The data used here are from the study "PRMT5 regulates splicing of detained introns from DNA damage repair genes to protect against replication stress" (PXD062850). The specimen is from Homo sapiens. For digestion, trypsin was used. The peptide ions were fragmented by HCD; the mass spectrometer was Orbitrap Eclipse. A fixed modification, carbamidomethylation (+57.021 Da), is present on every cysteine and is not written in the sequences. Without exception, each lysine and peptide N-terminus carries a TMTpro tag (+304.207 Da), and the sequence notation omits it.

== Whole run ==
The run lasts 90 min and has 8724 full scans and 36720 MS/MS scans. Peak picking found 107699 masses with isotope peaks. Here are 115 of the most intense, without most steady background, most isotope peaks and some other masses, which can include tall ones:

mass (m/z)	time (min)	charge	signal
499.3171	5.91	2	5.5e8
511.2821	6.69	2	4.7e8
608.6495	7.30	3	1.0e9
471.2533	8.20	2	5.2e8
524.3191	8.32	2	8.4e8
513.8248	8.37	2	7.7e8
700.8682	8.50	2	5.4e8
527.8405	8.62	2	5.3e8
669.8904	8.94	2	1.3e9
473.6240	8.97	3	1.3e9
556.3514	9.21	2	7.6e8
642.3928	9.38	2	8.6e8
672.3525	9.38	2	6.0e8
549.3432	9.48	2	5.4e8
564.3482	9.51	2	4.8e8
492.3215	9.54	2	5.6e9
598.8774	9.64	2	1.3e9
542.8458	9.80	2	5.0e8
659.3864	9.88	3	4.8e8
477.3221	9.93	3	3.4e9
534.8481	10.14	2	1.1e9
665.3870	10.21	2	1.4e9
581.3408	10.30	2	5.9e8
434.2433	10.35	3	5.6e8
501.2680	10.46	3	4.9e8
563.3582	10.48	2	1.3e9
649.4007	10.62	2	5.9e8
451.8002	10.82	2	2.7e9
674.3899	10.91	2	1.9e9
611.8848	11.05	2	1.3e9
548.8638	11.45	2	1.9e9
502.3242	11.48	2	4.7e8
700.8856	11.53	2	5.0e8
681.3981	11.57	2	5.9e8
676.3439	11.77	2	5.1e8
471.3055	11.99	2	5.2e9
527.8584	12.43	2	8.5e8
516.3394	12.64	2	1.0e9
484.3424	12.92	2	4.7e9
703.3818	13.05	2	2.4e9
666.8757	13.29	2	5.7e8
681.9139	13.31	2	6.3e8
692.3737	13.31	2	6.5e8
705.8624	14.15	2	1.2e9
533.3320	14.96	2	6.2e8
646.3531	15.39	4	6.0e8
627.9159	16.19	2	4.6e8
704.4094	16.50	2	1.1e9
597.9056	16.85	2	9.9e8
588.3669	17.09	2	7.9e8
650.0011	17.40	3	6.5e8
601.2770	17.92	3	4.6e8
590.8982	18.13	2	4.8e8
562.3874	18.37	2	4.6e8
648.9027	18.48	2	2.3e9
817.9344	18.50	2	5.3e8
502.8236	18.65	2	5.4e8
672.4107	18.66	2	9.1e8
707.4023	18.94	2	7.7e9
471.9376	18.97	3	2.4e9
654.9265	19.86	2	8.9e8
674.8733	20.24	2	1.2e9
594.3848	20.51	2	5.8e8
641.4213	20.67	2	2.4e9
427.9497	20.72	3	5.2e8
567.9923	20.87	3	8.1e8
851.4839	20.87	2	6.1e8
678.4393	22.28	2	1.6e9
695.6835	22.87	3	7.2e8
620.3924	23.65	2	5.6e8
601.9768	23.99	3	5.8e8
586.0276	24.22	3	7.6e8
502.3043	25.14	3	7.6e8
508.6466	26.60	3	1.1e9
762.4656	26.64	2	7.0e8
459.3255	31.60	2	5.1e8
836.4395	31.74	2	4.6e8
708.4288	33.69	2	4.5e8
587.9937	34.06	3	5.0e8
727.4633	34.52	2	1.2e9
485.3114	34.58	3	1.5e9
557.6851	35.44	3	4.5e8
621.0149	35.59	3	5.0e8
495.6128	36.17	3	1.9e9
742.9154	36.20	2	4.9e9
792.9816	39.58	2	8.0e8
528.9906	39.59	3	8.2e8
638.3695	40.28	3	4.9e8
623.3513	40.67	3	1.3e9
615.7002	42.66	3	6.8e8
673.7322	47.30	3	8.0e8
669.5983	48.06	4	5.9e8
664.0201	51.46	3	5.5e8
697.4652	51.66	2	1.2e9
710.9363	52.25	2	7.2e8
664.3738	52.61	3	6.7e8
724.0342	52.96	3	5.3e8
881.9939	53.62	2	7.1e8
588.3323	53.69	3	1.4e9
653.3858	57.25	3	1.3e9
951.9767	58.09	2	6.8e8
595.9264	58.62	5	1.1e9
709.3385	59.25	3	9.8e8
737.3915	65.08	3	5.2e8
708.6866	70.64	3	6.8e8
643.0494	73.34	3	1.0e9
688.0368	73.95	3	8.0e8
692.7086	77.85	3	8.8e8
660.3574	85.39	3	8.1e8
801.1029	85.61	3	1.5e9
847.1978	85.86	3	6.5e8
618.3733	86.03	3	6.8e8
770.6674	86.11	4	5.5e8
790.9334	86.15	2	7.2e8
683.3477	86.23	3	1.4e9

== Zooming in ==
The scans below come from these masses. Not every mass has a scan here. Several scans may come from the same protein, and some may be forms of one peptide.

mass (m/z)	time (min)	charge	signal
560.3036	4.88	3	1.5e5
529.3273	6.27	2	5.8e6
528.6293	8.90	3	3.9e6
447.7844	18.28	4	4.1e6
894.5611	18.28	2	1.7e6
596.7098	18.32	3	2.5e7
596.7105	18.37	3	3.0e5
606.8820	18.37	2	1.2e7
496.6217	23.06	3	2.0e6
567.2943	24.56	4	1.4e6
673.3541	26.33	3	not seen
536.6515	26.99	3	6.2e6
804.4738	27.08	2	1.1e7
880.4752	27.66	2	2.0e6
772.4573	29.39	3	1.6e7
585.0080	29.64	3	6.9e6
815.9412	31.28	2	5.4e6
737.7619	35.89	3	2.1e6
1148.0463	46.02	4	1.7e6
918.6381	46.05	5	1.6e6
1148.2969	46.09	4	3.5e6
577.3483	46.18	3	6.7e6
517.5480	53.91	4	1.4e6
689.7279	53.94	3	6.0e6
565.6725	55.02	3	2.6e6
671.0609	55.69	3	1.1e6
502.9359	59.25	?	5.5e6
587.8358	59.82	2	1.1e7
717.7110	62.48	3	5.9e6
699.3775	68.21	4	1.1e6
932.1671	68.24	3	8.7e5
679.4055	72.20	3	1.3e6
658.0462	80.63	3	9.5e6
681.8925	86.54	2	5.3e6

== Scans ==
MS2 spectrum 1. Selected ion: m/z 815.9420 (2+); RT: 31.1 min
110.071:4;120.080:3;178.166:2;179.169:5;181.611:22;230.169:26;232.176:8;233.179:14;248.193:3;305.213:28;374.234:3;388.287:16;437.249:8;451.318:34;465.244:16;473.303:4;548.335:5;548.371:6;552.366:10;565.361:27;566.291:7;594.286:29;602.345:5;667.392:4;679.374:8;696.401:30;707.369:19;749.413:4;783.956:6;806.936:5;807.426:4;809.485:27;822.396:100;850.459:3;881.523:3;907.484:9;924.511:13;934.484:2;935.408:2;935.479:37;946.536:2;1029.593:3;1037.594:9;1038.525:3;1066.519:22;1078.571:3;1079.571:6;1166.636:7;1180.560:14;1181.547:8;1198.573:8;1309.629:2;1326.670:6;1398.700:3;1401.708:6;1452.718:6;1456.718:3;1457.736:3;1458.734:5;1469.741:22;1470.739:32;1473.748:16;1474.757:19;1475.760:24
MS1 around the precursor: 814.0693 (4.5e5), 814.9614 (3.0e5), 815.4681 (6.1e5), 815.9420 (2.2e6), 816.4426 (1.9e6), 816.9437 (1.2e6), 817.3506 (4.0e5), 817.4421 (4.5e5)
Annotated peaks: {"451.318": "y1", "565.361": "y2", "696.401": "y3", "809.485": "y4", "924.511": "y5", "1037.594": "y6", "1166.636": "y7", "465.244": "b1", "594.286": "b2", "707.369": "b3", "822.396": "b4", "935.479": "b5", "1066.519": "b6", "1180.560": "b7", "548.335": "y2-NH3", "907.484": "y5-NH3", "437.249": "a1", "566.291": "a2", "679.374": "a3", "1038.525": "a6", "806.936": "p-H2O^2+", "807.426": "p-NH3^2+", "305.213": "intact tag"}
Putative IDs:
1) CELDIMNK - 99%
Protein: Protein cereblon (CRBN, Q96SW2)

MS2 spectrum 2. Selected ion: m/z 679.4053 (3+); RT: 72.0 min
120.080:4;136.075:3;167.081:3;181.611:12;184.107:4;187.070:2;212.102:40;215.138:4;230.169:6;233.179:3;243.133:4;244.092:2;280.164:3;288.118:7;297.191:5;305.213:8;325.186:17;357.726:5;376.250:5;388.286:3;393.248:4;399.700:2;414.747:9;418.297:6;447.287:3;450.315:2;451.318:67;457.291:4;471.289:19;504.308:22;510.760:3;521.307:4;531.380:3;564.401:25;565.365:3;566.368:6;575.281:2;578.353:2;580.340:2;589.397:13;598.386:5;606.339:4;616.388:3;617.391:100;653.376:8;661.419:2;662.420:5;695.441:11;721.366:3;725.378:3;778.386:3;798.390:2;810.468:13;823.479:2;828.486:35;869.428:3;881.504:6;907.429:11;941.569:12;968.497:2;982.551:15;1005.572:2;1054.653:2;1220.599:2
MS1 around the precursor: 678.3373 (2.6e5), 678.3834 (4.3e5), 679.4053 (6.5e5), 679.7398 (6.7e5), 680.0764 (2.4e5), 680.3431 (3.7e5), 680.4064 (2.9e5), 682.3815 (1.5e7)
Annotated peaks: {"451.318": "y1", "564.401": "y2", "695.441": "y3", "810.468": "y4", "881.504": "y5", "982.551": "y6", "376.250": "b1", "447.287": "b2", "504.308": "b3", "617.391": "b4", "828.486": "b6", "941.569": "b7", "1054.653": "b8", "653.376": "y9-NH3^2+", "589.397": "a4", "184.107": "internal PN-CO", "187.070": "internal AD", "212.102": "internal PN", "215.138": "internal IT", "288.118": "internal TAD", "325.186": "internal IPN", "305.213": "intact tag"}
Putative IDs:
1) AAGIPNLITADMIK - 99%
Protein: Bifunctional methylenetetrahydrofolate dehydrogenase/cyclohydrolase, mitochondrial (MTHFD2, P13995)

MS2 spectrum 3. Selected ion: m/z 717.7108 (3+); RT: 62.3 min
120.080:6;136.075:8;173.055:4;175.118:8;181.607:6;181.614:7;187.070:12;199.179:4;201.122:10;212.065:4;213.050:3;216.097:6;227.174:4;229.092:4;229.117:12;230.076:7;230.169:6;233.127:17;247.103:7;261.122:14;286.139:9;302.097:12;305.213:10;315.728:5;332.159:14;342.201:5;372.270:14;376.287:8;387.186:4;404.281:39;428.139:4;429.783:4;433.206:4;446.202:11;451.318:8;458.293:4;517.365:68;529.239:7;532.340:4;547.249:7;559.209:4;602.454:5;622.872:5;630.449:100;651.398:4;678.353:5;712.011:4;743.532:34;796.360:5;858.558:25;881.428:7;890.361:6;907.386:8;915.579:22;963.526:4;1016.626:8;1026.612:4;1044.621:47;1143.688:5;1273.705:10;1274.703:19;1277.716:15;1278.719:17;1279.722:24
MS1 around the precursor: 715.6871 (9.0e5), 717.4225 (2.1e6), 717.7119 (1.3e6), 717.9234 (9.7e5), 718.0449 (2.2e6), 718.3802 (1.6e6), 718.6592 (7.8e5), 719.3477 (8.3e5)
Annotated peaks: {"247.103": "y2", "907.386": "y8", "404.281": "b1", "517.365": "b2", "630.449": "b3", "743.532": "b4", "858.558": "b5", "915.579": "b6", "1044.621": "b7", "1143.688": "b8", "229.092": "y2-H2O", "230.076": "y2-NH3", "559.209": "y5-NH3", "890.361": "y8-NH3", "1026.612": "b7-H2O", "376.287": "a1", "602.454": "a3", "1016.626": "a7", "173.055": "internal DG", "187.070": "internal GE", "199.179": "internal LL-CO", "201.122": "internal VT", "216.097": "internal NT", "227.174": "internal LL", "229.117": "internal LD", "233.127": "internal PY-CO", "261.122": "internal PY", "286.139": "internal LDG", "302.097": "internal DGE", "332.159": "internal PYA", "342.201": "internal LLD", "387.186": "internal GEVT", "433.206": "internal TPYA", "446.202": "internal PYAN", "547.249": "internal PYANT", "136.075": "Imm-Y", "305.213": "intact tag"}
Putative IDs:
1) VLLLDGEVTPYANTNNN - 99%
Protein: Plasma membrane calcium-transporting ATPase 4 (ATP2B4, P23634)

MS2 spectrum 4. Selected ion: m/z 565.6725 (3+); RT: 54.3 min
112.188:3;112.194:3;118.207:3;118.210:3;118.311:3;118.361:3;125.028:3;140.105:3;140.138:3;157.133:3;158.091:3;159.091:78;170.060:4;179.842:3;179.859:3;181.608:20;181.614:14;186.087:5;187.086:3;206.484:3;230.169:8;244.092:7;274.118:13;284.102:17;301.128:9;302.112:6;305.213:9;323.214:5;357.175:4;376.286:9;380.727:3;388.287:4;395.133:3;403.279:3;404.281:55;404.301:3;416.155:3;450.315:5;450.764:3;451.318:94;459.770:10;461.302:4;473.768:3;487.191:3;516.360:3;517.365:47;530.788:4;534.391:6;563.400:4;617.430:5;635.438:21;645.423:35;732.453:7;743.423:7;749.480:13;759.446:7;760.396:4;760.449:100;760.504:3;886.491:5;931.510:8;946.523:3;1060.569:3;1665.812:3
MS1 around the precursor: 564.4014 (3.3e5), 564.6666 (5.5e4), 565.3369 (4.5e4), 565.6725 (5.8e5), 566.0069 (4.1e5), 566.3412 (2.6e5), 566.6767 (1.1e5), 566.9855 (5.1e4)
Annotated peaks: {"451.318": "y1", "635.438": "y3", "749.480": "y4", "404.281": "b1", "517.365": "b2", "645.423": "b3", "760.449": "b4", "946.523": "b5", "1060.569": "b6", "732.453": "y4-NH3", "459.770": "y5-NH3^2+", "743.423": "b4-NH3", "376.286": "a1", "617.430": "a3", "158.091": "internal NA-CO", "186.087": "internal NA", "244.092": "internal QD", "274.118": "internal DW-CO", "301.128": "internal WN", "302.112": "internal DW", "357.175": "internal LQD", "416.155": "internal DWN", "487.191": "internal DWNA", "159.091": "Imm-W", "305.213": "intact tag"}
Putative IDs:
1) VLQDWNALK - 99%
Protein: E3 ubiquitin-protein ligase UBR5 (UBR5, O95071)

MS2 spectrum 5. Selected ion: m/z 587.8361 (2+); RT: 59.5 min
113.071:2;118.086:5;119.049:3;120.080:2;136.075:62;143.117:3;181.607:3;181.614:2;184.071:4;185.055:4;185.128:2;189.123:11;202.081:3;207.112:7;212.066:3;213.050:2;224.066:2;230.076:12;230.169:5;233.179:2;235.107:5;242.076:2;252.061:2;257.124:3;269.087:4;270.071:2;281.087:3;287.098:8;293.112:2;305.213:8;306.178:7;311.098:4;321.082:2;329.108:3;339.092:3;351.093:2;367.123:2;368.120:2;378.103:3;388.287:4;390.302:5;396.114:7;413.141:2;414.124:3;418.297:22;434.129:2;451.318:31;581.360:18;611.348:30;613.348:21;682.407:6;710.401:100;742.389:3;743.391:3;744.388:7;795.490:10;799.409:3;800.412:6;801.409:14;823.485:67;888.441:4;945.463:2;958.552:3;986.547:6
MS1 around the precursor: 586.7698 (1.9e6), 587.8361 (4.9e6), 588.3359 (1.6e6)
Annotated peaks: {"118.086": "y1", "189.123": "y2", "418.297": "b1", "581.360": "b2", "710.401": "b3", "823.485": "b4", "986.547": "b5", "390.302": "a1", "682.407": "a3", "795.490": "a4", "958.552": "a5", "207.112": "internal YA-CO", "235.107": "internal YA", "293.112": "internal YE", "136.075": "Imm-Y", "305.213": "intact tag"}
Putative IDs:
1) IYELYAV - 99%
Protein: Transmembrane protein 11, mitochondrial (TMEM11, P17152)

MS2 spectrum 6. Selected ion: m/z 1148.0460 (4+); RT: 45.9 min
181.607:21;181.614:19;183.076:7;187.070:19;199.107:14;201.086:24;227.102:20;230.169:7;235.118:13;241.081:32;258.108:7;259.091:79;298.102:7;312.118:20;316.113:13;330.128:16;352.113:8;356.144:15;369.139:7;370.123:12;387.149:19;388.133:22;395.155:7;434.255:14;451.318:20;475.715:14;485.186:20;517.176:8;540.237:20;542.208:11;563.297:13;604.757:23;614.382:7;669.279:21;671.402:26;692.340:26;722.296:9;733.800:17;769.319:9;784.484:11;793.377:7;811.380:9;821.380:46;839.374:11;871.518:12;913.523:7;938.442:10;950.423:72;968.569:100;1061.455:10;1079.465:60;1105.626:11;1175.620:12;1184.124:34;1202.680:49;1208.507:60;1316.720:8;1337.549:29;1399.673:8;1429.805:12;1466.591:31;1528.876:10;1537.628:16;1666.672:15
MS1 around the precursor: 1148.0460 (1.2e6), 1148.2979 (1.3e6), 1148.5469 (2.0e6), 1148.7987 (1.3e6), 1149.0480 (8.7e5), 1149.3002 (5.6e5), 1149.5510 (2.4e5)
Annotated peaks: {"451.318": "y1", "614.382": "y2", "671.402": "y3", "784.484": "y4", "871.518": "y5", "968.569": "y6", "1105.626": "y7", "1202.680": "y8", "1316.720": "y9", "1429.805": "y10", "1528.876": "y11", "913.523": "y14^2+", "1184.124": "y19^2+", "434.255": "b1", "563.297": "b2", "692.340": "b3", "821.380": "b4", "950.423": "b5", "1079.465": "b6", "1208.507": "b7", "1337.549": "b8", "1466.591": "b9", "1537.628": "b10", "1666.672": "b11", "1175.620": "y19-NH3^2+", "1061.455": "b6-H2O", "183.076": "internal EA-H2O", "187.070": "internal GE", "199.107": "internal PT", "201.086": "internal EA", "227.102": "internal PE", "235.118": "internal PH", "241.081": "internal EE-H2O", "258.108": "internal EAG", "259.091": "internal EE", "298.102": "internal GEE-H2O", "312.118": "internal EEA-H2O", "316.113": "internal GEE", "330.128": "internal EEA", "356.144": "internal PEE", "370.123": "internal EEE-H2O", "387.149": "internal EAGE", "388.133": "internal EEE", "485.186": "internal PEEE", "517.176": "internal EEEE", "542.208": "internal PEEEG"}
Putative IDs:
1) EEEEEEEEEAEAGEEAVPEEEGPTVVLNPHPSLGYK - 99%
Protein: Chromogranin-A (CHGA, P10645)

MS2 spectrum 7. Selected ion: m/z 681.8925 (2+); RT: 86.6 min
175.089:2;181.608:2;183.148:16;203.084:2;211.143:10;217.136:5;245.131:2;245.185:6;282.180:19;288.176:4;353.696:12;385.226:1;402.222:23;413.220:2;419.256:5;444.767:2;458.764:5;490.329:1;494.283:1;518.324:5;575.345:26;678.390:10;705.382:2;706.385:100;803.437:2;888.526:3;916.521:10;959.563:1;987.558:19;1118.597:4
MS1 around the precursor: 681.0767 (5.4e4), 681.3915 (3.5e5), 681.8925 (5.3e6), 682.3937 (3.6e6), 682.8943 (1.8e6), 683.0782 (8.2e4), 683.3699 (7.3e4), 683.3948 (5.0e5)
Annotated peaks: {"245.185": "y2", "419.256": "b1", "518.324": "b2", "575.345": "b3", "706.385": "b4", "803.437": "b5", "916.521": "b6", "987.558": "b7", "1118.597": "b8", "490.329": "a2", "678.390": "a4", "888.526": "a6", "959.563": "a7", "175.089": "internal AM-CO", "183.148": "internal PI-CO", "203.084": "internal AM", "211.143": "internal PI", "217.136": "internal ML-CO", "245.131": "internal ML", "282.180": "internal PIA", "413.220": "internal MPIA"}
Putative IDs:
1) NVGMPIAMLL - 99%
Protein: Bifunctional methylenetetrahydrofolate dehydrogenase/cyclohydrolase, mitochondrial (MTHFD2, P13995) (or a close relative)

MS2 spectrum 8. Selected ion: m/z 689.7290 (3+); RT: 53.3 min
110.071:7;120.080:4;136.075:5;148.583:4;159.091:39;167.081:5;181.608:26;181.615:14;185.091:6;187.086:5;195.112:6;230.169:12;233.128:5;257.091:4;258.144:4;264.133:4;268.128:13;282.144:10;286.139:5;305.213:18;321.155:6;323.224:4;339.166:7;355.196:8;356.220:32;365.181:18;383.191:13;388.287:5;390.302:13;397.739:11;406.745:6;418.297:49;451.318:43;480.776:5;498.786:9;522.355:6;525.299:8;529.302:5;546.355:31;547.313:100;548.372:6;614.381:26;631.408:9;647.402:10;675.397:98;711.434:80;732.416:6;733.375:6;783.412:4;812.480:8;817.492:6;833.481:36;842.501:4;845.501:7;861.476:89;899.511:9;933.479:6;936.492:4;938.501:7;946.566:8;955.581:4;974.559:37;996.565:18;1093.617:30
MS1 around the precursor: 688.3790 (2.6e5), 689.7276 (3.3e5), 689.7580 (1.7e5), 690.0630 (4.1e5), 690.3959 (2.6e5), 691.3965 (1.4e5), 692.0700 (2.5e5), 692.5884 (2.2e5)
Annotated peaks: {"451.318": "y1", "614.381": "y2", "711.434": "y3", "356.220": "y3^2+", "812.480": "y4", "406.745": "y4^2+", "899.511": "y5", "996.565": "y6", "498.786": "y6^2+", "1093.617": "y7", "547.313": "y7^2+", "418.297": "b1", "546.355": "b2", "675.397": "b3", "861.476": "b4", "974.559": "b5", "397.739": "y4-H2O^2+", "390.302": "a1", "647.402": "a3", "833.481": "a4", "946.566": "a5", "167.081": "internal PS-H2O", "185.091": "internal PS", "195.112": "internal PP", "264.133": "internal PPS-H2O", "268.128": "internal PST-H2O", "282.144": "internal PPS", "286.139": "internal PST", "383.191": "internal PPST", "136.075": "Imm-Y", "159.091": "Imm-W", "305.213": "intact tag"}
Putative IDs:
1) IQEWIPPSTPYK - 99%
Protein: NADH dehydrogenase [ubiquinone] 1 alpha subcomplex subunit 12 (NDUFA12, Q9UI09)

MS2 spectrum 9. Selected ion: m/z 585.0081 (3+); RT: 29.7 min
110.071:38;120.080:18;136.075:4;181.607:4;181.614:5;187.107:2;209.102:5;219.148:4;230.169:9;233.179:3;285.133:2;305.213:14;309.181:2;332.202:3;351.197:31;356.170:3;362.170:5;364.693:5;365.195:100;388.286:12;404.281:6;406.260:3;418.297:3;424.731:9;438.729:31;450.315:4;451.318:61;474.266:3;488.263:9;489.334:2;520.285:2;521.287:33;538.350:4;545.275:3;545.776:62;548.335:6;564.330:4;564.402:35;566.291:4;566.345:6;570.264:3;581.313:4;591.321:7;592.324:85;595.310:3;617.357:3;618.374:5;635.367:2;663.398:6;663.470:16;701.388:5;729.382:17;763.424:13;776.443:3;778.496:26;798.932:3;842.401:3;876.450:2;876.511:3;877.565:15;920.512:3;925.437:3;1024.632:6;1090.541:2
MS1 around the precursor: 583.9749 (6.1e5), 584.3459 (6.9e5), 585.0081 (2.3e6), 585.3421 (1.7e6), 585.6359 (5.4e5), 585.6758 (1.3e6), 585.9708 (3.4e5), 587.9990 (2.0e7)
Annotated peaks: {"451.318": "y1", "564.402": "y2", "663.470": "y3", "778.496": "y4", "877.565": "y5", "1024.632": "y6", "406.260": "b1", "521.287": "b2", "592.324": "b3", "729.382": "b4", "365.195": "b4^2+", "876.450": "b5", "438.729": "b5^2+", "488.263": "b6^2+", "1090.541": "b7", "545.776": "b7^2+", "595.310": "b8^2+", "564.330": "a3", "701.388": "a4", "209.102": "internal AH", "285.133": "internal HF", "356.170": "internal AHF", "362.170": "internal FVD", "110.071": "Imm-H", "120.080": "Imm-F", "305.213": "intact tag"}
Putative IDs:
1) TDAHFVDVIK - 99%
Protein: Adenylate cyclase type 9 (ADCY9, O60503)

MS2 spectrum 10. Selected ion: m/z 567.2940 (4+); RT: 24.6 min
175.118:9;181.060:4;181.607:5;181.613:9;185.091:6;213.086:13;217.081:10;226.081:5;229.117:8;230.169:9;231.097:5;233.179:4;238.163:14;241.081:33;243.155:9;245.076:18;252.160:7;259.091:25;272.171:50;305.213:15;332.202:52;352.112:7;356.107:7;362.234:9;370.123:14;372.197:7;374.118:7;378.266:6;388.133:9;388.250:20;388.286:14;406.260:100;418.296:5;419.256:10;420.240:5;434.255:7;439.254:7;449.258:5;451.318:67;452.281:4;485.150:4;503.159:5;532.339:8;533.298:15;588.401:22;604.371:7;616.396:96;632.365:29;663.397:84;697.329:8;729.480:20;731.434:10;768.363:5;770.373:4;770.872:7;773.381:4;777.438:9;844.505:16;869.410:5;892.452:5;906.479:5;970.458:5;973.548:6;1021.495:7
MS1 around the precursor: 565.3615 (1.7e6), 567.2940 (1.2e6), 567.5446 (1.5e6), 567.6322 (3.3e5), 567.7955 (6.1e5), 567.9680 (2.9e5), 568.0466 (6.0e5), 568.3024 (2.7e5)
Annotated peaks: {"451.318": "y1", "663.397": "y3", "332.202": "y3^2+", "777.438": "y4", "906.479": "y5", "406.260": "b1", "616.396": "b3", "729.480": "b4", "844.505": "b5", "973.548": "b6", "378.266": "a1", "588.401": "a3", "185.091": "internal PD-CO", "213.086": "internal PD", "217.081": "internal DE-CO", "229.117": "internal LD", "231.097": "internal EE-CO", "241.081": "internal EE-H2O", "245.076": "internal DE", "259.091": "internal EE", "356.107": "internal DEE-H2O", "370.123": "internal EEE-H2O", "374.118": "internal DEE", "388.133": "internal EEE", "439.254": "internal PLLD", "503.159": "internal DEEE", "305.213": "intact tag"}
Putative IDs:
1) TPLLDEEEEENPDK - 99%
Protein: Plasma membrane calcium-transporting ATPase 4 (ATP2B4, P23634)

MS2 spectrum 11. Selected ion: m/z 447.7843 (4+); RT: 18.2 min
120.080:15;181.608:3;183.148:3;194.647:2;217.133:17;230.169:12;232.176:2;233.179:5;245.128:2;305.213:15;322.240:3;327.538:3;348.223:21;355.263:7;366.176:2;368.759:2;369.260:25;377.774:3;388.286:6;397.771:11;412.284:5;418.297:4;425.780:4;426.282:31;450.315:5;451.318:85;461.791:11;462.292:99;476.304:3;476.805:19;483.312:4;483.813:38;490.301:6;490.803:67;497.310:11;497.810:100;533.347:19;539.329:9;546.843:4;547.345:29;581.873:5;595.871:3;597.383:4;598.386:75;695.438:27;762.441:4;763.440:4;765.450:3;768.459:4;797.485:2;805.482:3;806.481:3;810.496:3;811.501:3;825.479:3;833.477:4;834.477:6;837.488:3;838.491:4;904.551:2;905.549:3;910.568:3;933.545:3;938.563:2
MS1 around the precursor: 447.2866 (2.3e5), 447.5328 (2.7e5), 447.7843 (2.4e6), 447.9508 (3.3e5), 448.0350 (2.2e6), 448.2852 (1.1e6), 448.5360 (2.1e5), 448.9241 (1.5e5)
Annotated peaks: {"451.318": "y1", "598.386": "y2", "695.438": "y3", "348.223": "y3^2+", "369.260": "b1^2+", "397.771": "b2^2+", "462.292": "b3^2+", "497.810": "b4^2+", "547.345": "b5^2+", "595.871": "b6^2+", "217.133": "internal PF-CO", "245.128": "internal PF", "120.080": "Imm-F", "305.213": "intact tag"}
Putative IDs:
1) KGEAVPFK - 99%
Protein: Plasma membrane calcium-transporting ATPase 4 (ATP2B4, P23634)

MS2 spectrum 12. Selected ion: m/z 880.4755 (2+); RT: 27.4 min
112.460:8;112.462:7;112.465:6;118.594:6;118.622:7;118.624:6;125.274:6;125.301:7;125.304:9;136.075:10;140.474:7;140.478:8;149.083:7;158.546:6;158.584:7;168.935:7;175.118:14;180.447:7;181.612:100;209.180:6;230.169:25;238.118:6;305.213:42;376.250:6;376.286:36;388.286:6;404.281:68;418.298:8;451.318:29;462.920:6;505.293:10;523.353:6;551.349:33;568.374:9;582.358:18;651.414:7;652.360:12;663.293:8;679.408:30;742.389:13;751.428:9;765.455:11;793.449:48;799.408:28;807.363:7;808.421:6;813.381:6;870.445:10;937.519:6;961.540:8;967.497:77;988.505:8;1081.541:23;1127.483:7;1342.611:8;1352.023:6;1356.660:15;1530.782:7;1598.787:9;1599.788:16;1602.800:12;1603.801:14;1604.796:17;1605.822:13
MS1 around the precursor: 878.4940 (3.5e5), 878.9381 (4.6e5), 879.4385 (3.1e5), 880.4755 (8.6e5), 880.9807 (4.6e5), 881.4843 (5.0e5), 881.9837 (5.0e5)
Annotated peaks: {"451.318": "y1", "582.358": "y2", "742.389": "y3", "799.408": "y4", "870.445": "y5", "967.497": "y6", "1081.541": "y7", "1356.660": "y9", "404.281": "b1", "551.349": "b2", "679.408": "b3", "793.449": "b4", "961.540": "b6", "376.286": "a1", "523.353": "a2", "651.414": "a3", "765.455": "a4", "305.213": "intact tag"}
Putative IDs:
1) VFQNPAGCMK - 99%
Protein: ADP-ribosylation factor-binding protein GGA2 (GGA2, Q9UJY4)

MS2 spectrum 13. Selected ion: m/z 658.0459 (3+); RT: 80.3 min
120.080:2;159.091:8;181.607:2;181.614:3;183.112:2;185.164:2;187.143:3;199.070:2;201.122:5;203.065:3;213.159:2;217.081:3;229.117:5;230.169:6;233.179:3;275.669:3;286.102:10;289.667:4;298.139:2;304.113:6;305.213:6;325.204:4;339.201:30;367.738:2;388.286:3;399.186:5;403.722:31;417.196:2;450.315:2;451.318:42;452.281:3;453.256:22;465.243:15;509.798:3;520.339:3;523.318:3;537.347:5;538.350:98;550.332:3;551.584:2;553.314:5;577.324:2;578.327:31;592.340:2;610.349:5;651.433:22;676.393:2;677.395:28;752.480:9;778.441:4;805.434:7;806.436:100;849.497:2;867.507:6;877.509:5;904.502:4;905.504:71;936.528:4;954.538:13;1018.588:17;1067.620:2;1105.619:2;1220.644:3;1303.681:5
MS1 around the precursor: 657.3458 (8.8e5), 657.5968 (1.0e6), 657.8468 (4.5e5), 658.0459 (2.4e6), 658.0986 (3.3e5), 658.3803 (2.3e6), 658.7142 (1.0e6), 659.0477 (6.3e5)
Annotated peaks: {"451.318": "y1", "538.350": "y2", "651.433": "y3", "752.480": "y4", "867.507": "y5", "954.538": "y6", "1067.620": "y7", "465.243": "b1", "578.327": "b2", "677.395": "b3", "806.436": "b4", "905.504": "b5", "1018.588": "b6", "1105.619": "b7", "1220.644": "b8", "520.339": "y2-H2O", "367.738": "y4-H2O^2+", "849.497": "y5-H2O", "936.528": "y6-H2O", "1303.681": "b9-H2O", "550.332": "a2", "778.441": "a4", "877.509": "a5", "183.112": "internal IS-H2O", "185.164": "internal IV-CO", "199.070": "internal DT-H2O", "201.122": "internal IS", "203.065": "internal SD", "213.159": "internal IV", "217.081": "internal DT", "229.117": "internal VE", "286.102": "internal SDT-H2O", "304.113": "internal SDT", "417.196": "internal ISDT", "305.213": "intact tag"}
Putative IDs:
1) CIVEVISDTLSK - 99%
Protein: Chromogranin-A (CHGA, P10645)

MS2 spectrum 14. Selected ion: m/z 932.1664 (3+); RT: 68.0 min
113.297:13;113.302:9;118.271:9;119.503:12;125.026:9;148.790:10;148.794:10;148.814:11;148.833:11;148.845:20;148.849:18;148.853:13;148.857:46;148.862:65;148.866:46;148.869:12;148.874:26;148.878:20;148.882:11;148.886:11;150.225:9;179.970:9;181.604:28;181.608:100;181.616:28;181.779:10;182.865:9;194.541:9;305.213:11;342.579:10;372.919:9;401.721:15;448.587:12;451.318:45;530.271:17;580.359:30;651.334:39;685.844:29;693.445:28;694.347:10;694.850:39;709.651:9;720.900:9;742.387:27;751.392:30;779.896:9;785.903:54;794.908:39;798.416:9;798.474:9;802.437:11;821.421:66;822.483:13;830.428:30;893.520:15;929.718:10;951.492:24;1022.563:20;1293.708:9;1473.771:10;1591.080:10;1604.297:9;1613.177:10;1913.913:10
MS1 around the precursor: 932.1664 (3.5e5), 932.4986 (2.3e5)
Annotated peaks: {"451.318": "y1", "580.359": "y2", "693.445": "y3", "822.483": "y4", "893.520": "y5", "1022.563": "y6", "1293.708": "y9", "802.437": "b4", "401.721": "b4^2+", "530.271": "b6^2+", "651.334": "b8^2+", "694.850": "b9^2+", "751.392": "b10^2+", "794.908": "b11^2+", "830.428": "b12^2+", "951.492": "b14^2+", "685.844": "b9-H2O^2+", "742.387": "b10-H2O^2+", "785.903": "b11-H2O^2+", "821.421": "b12-H2O^2+", "305.213": "intact tag"}
Putative IDs:
1) RPEDQELESLSAIEAELEK - 99%
Protein: Chromogranin-A (CHGA, P10645)

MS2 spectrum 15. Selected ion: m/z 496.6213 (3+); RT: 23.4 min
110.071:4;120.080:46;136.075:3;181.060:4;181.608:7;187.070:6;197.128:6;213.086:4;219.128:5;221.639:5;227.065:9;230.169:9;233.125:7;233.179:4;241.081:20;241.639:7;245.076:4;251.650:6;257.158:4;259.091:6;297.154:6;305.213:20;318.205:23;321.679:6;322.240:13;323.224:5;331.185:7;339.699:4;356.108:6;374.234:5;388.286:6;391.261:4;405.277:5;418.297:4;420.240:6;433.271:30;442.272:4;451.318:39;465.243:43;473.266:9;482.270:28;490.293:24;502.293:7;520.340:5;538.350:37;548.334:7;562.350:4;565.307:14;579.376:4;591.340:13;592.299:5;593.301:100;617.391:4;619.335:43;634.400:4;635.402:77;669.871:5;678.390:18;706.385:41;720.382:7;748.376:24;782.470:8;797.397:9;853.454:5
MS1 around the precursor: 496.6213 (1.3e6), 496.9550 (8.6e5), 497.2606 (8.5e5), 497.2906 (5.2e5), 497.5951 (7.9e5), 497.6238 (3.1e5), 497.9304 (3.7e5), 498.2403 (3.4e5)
Annotated peaks: {"451.318": "y1", "538.350": "y2", "635.402": "y3", "318.205": "y3^2+", "782.470": "y4", "465.243": "b1", "593.301": "b2", "706.385": "b3", "853.454": "b4", "520.340": "y2-H2O", "617.391": "y3-H2O", "565.307": "a2", "678.390": "a3", "120.080": "Imm-F", "305.213": "intact tag"}
Putative IDs:
1) CQIFPSK - 99%
Protein: Protein cereblon (CRBN, Q96SW2)

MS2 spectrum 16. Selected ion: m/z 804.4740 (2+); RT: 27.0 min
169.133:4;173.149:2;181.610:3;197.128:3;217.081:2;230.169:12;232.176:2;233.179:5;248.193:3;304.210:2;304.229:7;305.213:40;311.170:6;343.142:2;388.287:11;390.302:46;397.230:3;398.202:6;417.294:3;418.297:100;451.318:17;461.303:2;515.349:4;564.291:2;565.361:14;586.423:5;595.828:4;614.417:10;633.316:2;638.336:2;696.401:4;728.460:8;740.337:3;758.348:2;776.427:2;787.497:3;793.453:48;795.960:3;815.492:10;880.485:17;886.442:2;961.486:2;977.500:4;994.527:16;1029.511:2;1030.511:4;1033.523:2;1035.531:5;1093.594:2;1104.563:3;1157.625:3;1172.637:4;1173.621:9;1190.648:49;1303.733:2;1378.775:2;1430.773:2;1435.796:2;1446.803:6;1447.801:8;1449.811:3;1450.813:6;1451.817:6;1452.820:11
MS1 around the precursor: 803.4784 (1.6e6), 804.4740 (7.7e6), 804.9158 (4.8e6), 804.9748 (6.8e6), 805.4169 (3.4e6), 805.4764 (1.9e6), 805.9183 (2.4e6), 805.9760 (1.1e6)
Annotated peaks: {"451.318": "y1", "565.361": "y2", "696.401": "y3", "793.453": "y4", "397.230": "y4^2+", "880.485": "y5", "994.527": "y6", "1093.594": "y7", "1190.648": "y8", "595.828": "y8^2+", "418.297": "b1", "515.349": "b2", "614.417": "b3", "728.460": "b4", "815.492": "b5", "1157.625": "b8", "776.427": "y4-NH3", "977.500": "y6-NH3", "1172.637": "y8-H2O", "1173.621": "y8-NH3", "390.302": "a1", "586.423": "a3", "787.497": "a5", "795.960": "p-NH3^2+", "169.133": "internal PV-CO", "197.128": "internal PV", "311.170": "internal PVN", "343.142": "internal PMN", "398.202": "internal PVNS", "305.213": "intact tag"}
Putative IDs:
1) LPVNSPMNK - 99%
Protein: Chromogranin-A (CHGA, P10645)

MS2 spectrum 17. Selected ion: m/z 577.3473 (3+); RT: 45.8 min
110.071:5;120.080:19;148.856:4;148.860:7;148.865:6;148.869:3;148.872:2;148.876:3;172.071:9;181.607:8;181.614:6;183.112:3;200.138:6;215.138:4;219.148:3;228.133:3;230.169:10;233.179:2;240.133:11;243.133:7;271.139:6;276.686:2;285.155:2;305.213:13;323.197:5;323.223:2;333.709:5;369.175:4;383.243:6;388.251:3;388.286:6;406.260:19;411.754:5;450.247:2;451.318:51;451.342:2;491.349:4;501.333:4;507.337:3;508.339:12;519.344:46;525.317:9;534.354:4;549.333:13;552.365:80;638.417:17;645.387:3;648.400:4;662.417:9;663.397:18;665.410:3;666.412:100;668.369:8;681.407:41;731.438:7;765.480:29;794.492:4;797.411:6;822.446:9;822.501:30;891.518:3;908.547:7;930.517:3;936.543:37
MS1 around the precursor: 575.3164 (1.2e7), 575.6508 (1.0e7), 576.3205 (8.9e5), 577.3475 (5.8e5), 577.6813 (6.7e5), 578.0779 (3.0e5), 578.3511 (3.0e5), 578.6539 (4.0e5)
Annotated peaks: {"451.318": "y1", "552.365": "y2", "276.686": "y2^2+", "681.407": "y3", "794.492": "y4", "406.260": "b1", "519.344": "b2", "666.412": "b3", "765.480": "b4", "822.501": "b5", "936.543": "b6", "534.354": "y2-H2O", "663.397": "y3-H2O", "501.333": "b2-H2O", "648.400": "b3-H2O", "491.349": "a2", "638.417": "a3", "908.547": "a6", "172.071": "internal GN", "200.138": "internal NL-CO", "215.138": "internal LE-CO", "228.133": "internal NL", "243.133": "internal LE", "271.139": "internal VGN", "285.155": "internal GNL", "120.080": "Imm-F", "305.213": "intact tag"}
Putative IDs:
1) TLFVGNLETK - 99%
Protein: RNA-binding protein 7 (RBM7, Q9Y580)

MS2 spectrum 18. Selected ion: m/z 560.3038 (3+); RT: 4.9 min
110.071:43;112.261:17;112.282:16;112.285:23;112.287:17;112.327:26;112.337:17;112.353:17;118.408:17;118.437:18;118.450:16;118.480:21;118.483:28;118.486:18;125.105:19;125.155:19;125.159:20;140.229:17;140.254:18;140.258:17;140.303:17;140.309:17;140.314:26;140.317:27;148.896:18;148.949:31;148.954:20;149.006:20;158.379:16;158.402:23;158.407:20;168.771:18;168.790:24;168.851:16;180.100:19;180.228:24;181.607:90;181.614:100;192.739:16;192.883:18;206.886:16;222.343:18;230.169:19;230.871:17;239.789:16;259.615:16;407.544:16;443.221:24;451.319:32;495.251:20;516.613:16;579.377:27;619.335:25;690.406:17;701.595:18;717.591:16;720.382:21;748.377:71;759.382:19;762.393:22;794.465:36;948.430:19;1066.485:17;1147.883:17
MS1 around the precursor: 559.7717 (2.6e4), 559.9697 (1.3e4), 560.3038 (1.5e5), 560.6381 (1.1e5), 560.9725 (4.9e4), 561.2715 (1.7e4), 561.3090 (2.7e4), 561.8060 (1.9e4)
Annotated peaks: {"451.319": "y1", "579.377": "y2", "794.465": "y4", "619.335": "b3", "748.377": "b4", "443.221": "b5^2+", "690.406": "y3-NH3", "720.382": "a4", "110.071": "Imm-H"}
Putative IDs:
1) GEQEHSQQK - 95%
Protein: Chromogranin-A (CHGA, P10645)

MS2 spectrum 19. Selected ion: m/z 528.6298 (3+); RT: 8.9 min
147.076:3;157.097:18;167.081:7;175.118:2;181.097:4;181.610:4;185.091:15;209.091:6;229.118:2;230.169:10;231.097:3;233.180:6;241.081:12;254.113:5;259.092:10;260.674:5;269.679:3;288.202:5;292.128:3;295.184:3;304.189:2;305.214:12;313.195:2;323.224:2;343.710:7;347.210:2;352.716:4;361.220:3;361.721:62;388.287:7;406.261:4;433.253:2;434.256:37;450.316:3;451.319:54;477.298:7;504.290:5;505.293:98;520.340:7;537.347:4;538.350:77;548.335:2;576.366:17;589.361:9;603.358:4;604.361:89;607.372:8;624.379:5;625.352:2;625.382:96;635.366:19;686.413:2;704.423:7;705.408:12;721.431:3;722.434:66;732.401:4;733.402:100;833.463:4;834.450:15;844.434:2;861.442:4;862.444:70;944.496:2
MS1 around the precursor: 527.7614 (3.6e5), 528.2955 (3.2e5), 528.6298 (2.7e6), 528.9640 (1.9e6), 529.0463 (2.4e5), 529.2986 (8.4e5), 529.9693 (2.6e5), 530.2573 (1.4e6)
Annotated peaks: {"451.319": "y1", "538.350": "y2", "269.679": "y2^2+", "625.382": "y3", "313.195": "y3^2+", "722.434": "y4", "361.721": "y4^2+", "434.256": "b1", "505.293": "b2", "604.361": "b3", "733.402": "b4", "862.444": "b5", "520.340": "y2-H2O", "260.674": "y2-H2O^2+", "607.372": "y3-H2O", "304.189": "y3-H2O^2+", "704.423": "y4-H2O", "705.408": "y4-NH3", "352.716": "y4-H2O^2+", "833.463": "y5-H2O", "834.450": "y5-NH3", "844.434": "b5-H2O", "406.261": "a1", "477.298": "a2", "576.366": "a3", "157.097": "internal PS-CO", "167.081": "internal PS-H2O", "185.091": "internal PS", "229.118": "internal VE", "231.097": "internal EE-CO", "241.081": "internal EE-H2O", "259.092": "internal EE", "305.214": "intact tag"}
Putative IDs:
1) EAVEEPSSK - 99%
Protein: Chromogranin-A (CHGA, P10645)

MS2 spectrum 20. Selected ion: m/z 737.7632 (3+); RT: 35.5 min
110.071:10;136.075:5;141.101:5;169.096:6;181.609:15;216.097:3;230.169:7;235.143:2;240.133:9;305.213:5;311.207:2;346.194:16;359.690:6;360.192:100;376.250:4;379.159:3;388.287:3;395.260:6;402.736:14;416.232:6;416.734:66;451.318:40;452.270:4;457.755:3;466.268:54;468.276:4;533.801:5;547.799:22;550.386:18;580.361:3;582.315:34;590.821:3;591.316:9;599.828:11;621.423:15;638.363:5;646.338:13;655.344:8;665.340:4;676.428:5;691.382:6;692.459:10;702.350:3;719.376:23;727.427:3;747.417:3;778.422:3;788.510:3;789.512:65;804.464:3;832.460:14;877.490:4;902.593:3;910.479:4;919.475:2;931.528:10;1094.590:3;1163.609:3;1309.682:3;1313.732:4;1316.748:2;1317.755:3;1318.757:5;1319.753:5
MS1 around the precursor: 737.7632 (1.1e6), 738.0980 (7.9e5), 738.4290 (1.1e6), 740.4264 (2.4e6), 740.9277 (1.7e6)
Annotated peaks: {"451.318": "y1", "550.386": "y2", "621.423": "y3", "692.459": "y4", "789.512": "y5", "395.260": "y5^2+", "902.593": "y6", "468.276": "b1", "582.315": "b2", "719.376": "b3", "360.192": "b3^2+", "832.460": "b4", "416.734": "b4^2+", "931.528": "b5", "466.268": "b5^2+", "1094.590": "b6", "547.799": "b6^2+", "591.316": "b7^2+", "1309.682": "b8", "655.344": "b8^2+", "702.350": "b3-NH3", "457.755": "b5-NH3^2+", "1163.609": "b7-H2O", "646.338": "b8-H2O^2+", "691.382": "a3", "804.464": "a4", "141.101": "internal PA-CO", "169.096": "internal PA", "216.097": "internal SQ", "240.133": "internal PAA", "379.159": "internal YSQ", "110.071": "Imm-H", "136.075": "Imm-Y", "305.213": "intact tag"}
Putative IDs:
1) YNHLVYSQIPAAVK - 99%
Protein: E3 ubiquitin-protein ligase UBR5 (UBR5, O95071)

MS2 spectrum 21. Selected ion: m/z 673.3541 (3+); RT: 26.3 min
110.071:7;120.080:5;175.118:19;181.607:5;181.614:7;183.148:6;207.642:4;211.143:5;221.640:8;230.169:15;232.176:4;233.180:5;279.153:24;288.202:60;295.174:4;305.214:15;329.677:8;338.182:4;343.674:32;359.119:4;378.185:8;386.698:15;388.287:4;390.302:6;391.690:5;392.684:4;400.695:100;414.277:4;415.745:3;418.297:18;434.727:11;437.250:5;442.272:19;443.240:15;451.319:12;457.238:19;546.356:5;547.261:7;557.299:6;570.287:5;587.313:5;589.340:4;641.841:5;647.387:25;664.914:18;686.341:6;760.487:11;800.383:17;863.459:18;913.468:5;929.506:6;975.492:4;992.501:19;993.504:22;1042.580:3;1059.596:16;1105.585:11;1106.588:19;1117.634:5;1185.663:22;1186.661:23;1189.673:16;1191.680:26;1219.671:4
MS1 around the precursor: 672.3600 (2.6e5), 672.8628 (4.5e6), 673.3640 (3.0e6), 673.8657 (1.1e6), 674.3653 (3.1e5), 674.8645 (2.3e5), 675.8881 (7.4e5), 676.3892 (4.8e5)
Annotated peaks: {"175.118": "y1", "338.182": "y2", "437.250": "y3", "647.387": "y5", "863.459": "y7", "992.501": "y8", "1105.585": "y9", "442.272": "b1", "221.640": "b1^2+", "557.299": "b2", "279.153": "b2^2+", "686.341": "b3", "343.674": "b3^2+", "800.383": "b4", "400.695": "b4^2+", "913.468": "b5", "457.238": "b5^2+", "391.690": "b4-H2O^2+", "414.277": "a1", "183.148": "internal PI-CO", "211.143": "internal PI", "359.119": "internal DEN", "110.071": "Imm-H", "305.214": "intact tag", "993.504": "y8 iso1"}
Putative IDs:
1) HDENILESEPIVYR - 99%
Protein: Enhancer of mRNA-decapping protein 3 (EDC3, Q96F86)

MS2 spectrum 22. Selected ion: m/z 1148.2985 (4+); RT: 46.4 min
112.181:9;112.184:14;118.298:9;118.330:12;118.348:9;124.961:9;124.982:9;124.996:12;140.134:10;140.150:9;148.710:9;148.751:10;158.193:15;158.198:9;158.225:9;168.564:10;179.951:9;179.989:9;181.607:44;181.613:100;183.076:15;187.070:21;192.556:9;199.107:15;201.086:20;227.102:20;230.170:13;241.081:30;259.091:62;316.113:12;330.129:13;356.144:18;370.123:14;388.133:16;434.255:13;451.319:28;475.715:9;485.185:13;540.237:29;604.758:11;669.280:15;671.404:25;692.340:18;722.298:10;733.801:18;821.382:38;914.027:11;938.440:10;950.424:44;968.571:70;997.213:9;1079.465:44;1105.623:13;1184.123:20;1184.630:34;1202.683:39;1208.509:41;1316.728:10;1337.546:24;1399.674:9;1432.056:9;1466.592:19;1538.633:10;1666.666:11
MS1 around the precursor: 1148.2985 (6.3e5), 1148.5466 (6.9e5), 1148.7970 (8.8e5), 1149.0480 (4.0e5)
Annotated peaks: {"451.319": "y1", "671.404": "y3", "968.571": "y6", "1105.623": "y7", "1202.683": "y8", "1316.728": "y9", "1184.123": "y19^2+", "434.255": "b1", "692.340": "b3", "821.382": "b4", "950.424": "b5", "1079.465": "b6", "1208.509": "b7", "1337.546": "b8", "1466.592": "b9", "1666.666": "b11", "316.113": "internal GEE", "330.129": "internal EEA", "356.144": "internal PEE", "370.123": "internal EEE-H2O", "388.133": "internal EEE", "485.185": "internal PEEE", "1184.630": "y19^2+ iso1"}
Putative IDs:
1) EEEEEEEEEAEAGEEAVPEEEGPTVVLNPHPSLGYK selected as M+1 - 90%
Protein: Chromogranin-A (CHGA, P10645)

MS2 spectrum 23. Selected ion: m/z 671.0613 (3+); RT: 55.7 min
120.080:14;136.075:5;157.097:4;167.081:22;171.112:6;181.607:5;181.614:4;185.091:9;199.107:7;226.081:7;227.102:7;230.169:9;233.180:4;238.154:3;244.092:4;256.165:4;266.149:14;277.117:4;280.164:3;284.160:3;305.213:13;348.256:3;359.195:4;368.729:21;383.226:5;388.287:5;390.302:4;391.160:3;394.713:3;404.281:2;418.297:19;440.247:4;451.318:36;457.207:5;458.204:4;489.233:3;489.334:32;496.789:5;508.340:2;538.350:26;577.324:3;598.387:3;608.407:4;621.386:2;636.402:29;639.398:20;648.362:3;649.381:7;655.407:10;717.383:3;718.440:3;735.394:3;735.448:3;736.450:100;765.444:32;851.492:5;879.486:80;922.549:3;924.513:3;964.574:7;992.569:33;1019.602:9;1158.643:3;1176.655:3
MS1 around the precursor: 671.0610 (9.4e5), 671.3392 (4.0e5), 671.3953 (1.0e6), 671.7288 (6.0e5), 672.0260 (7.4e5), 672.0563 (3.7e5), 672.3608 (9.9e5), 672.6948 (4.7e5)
Annotated peaks: {"451.318": "y1", "538.350": "y2", "639.398": "y3", "736.450": "y4", "368.729": "y4^2+", "922.549": "y6", "1019.602": "y7", "418.297": "b1", "489.334": "b2", "636.402": "b3", "765.444": "b4", "879.486": "b5", "992.569": "b6", "1176.655": "b8", "621.386": "y3-H2O", "718.440": "y4-H2O", "1158.643": "b8-H2O", "390.302": "a1", "608.407": "a3", "851.492": "a5", "964.574": "a6", "157.097": "internal PS-CO", "167.081": "internal PS-H2O", "171.112": "internal PT-CO", "185.091": "internal PS", "199.107": "internal PT", "226.081": "internal EN-H2O", "244.092": "internal EN", "266.149": "internal PSV-H2O", "277.117": "internal FE", "284.160": "internal PSV", "391.160": "internal FEN", "120.080": "Imm-F", "305.213": "intact tag"}
Putative IDs:
1) LAFENLPSVPTSK - 99%
Protein: Spatacsin (SPG11, Q96JI7)

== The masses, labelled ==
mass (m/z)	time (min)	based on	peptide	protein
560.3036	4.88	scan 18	GEQEHSQQK	CHGA
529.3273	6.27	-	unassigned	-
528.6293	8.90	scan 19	EAVEEPSSK	CHGA
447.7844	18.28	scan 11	KGEAVPFK	ATP2B4
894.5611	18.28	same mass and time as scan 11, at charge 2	KGEAVPFK	ATP2B4
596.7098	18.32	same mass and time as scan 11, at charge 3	KGEAVPFK	ATP2B4
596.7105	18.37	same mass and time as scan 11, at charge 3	KGEAVPFK	ATP2B4
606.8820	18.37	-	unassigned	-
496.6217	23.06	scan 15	CQIFPSK	CRBN
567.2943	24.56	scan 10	TPLLDEEEEENPDK	ATP2B4
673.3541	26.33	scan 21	HDENILESEPIVYR	EDC3
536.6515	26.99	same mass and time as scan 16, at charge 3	LPVNSPMNK	CHGA
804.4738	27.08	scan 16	LPVNSPMNK	CHGA
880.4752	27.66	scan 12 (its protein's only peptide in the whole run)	VFQNPAGCMK	GGA2 (rests on one peptide)
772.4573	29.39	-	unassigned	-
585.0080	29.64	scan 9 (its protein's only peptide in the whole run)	TDAHFVDVIK	ADCY9 (rests on one peptide)
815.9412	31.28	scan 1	CELDIMNK	CRBN
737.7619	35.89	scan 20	YNHLVYSQIPAAVK	UBR5
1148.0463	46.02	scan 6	EEEEEEEEEAEAGEEAVPEEEGPTVVLNPHPSLGYK	CHGA
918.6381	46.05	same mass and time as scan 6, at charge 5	EEEEEEEEEAEAGEEAVPEEEGPTVVLNPHPSLGYK	CHGA
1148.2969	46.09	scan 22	EEEEEEEEEAEAGEEAVPEEEGPTVVLNPHPSLGYK selected as M+1	CHGA
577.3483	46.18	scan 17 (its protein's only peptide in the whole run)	TLFVGNLETK	RBM7 (rests on one peptide)
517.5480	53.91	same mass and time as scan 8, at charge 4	IQEWIPPSTPYK	NDUFA12
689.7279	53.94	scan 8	IQEWIPPSTPYK	NDUFA12
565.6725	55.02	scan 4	VLQDWNALK	UBR5
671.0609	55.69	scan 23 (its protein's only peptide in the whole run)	LAFENLPSVPTSK	SPG11 (rests on one peptide)
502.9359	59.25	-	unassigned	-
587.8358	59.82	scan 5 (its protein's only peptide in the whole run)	IYELYAV	TMEM11 (rests on one peptide)
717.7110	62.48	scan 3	VLLLDGEVTPYANTNNN	ATP2B4
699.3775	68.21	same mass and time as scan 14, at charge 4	RPEDQELESLSAIEAELEK	CHGA
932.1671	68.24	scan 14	RPEDQELESLSAIEAELEK	CHGA
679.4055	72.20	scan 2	AAGIPNLITADMIK	MTHFD2
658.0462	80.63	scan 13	CIVEVISDTLSK	CHGA
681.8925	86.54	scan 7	NVGMPIAMLL	MTHFD2 (or a close relative)

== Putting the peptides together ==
- Scans 1 and 15: 2 peptides of Protein cereblon (CRBN, Q96SW2). These scans cover residues 205-211 and 310-317 of its 442 residues.
- Scans 2 and 7: 2 peptides of Bifunctional methylenetetrahydrofolate dehydrogenase/cyclohydrolase, mitochondrial (MTHFD2, P13995). These scans cover residues 204-213 and 253-266 of its 350 residues. 1 of the peptides could also come from a close relative.
- Scans 3, 10 and 11: 3 peptides of Plasma membrane calcium-transporting ATPase 4 (ATP2B4, P23634). These scans cover residues 608-615, 1181-1194 and 1202-1218 of its 1241 residues.
- Scans 4 and 20: 2 peptides of E3 ubiquitin-protein ligase UBR5 (UBR5, O95071). These scans cover residues 1332-1340 and 1805-1818 of its 2799 residues.
- Scans 6, 13, 14, 16, 18, 19 and 22: 6 peptides of Chromogranin-A (CHGA, P10645). These scans cover residues 19-27, 35-46, 119-127, 228-263, 295-303 and 428-446 of its 457 residues.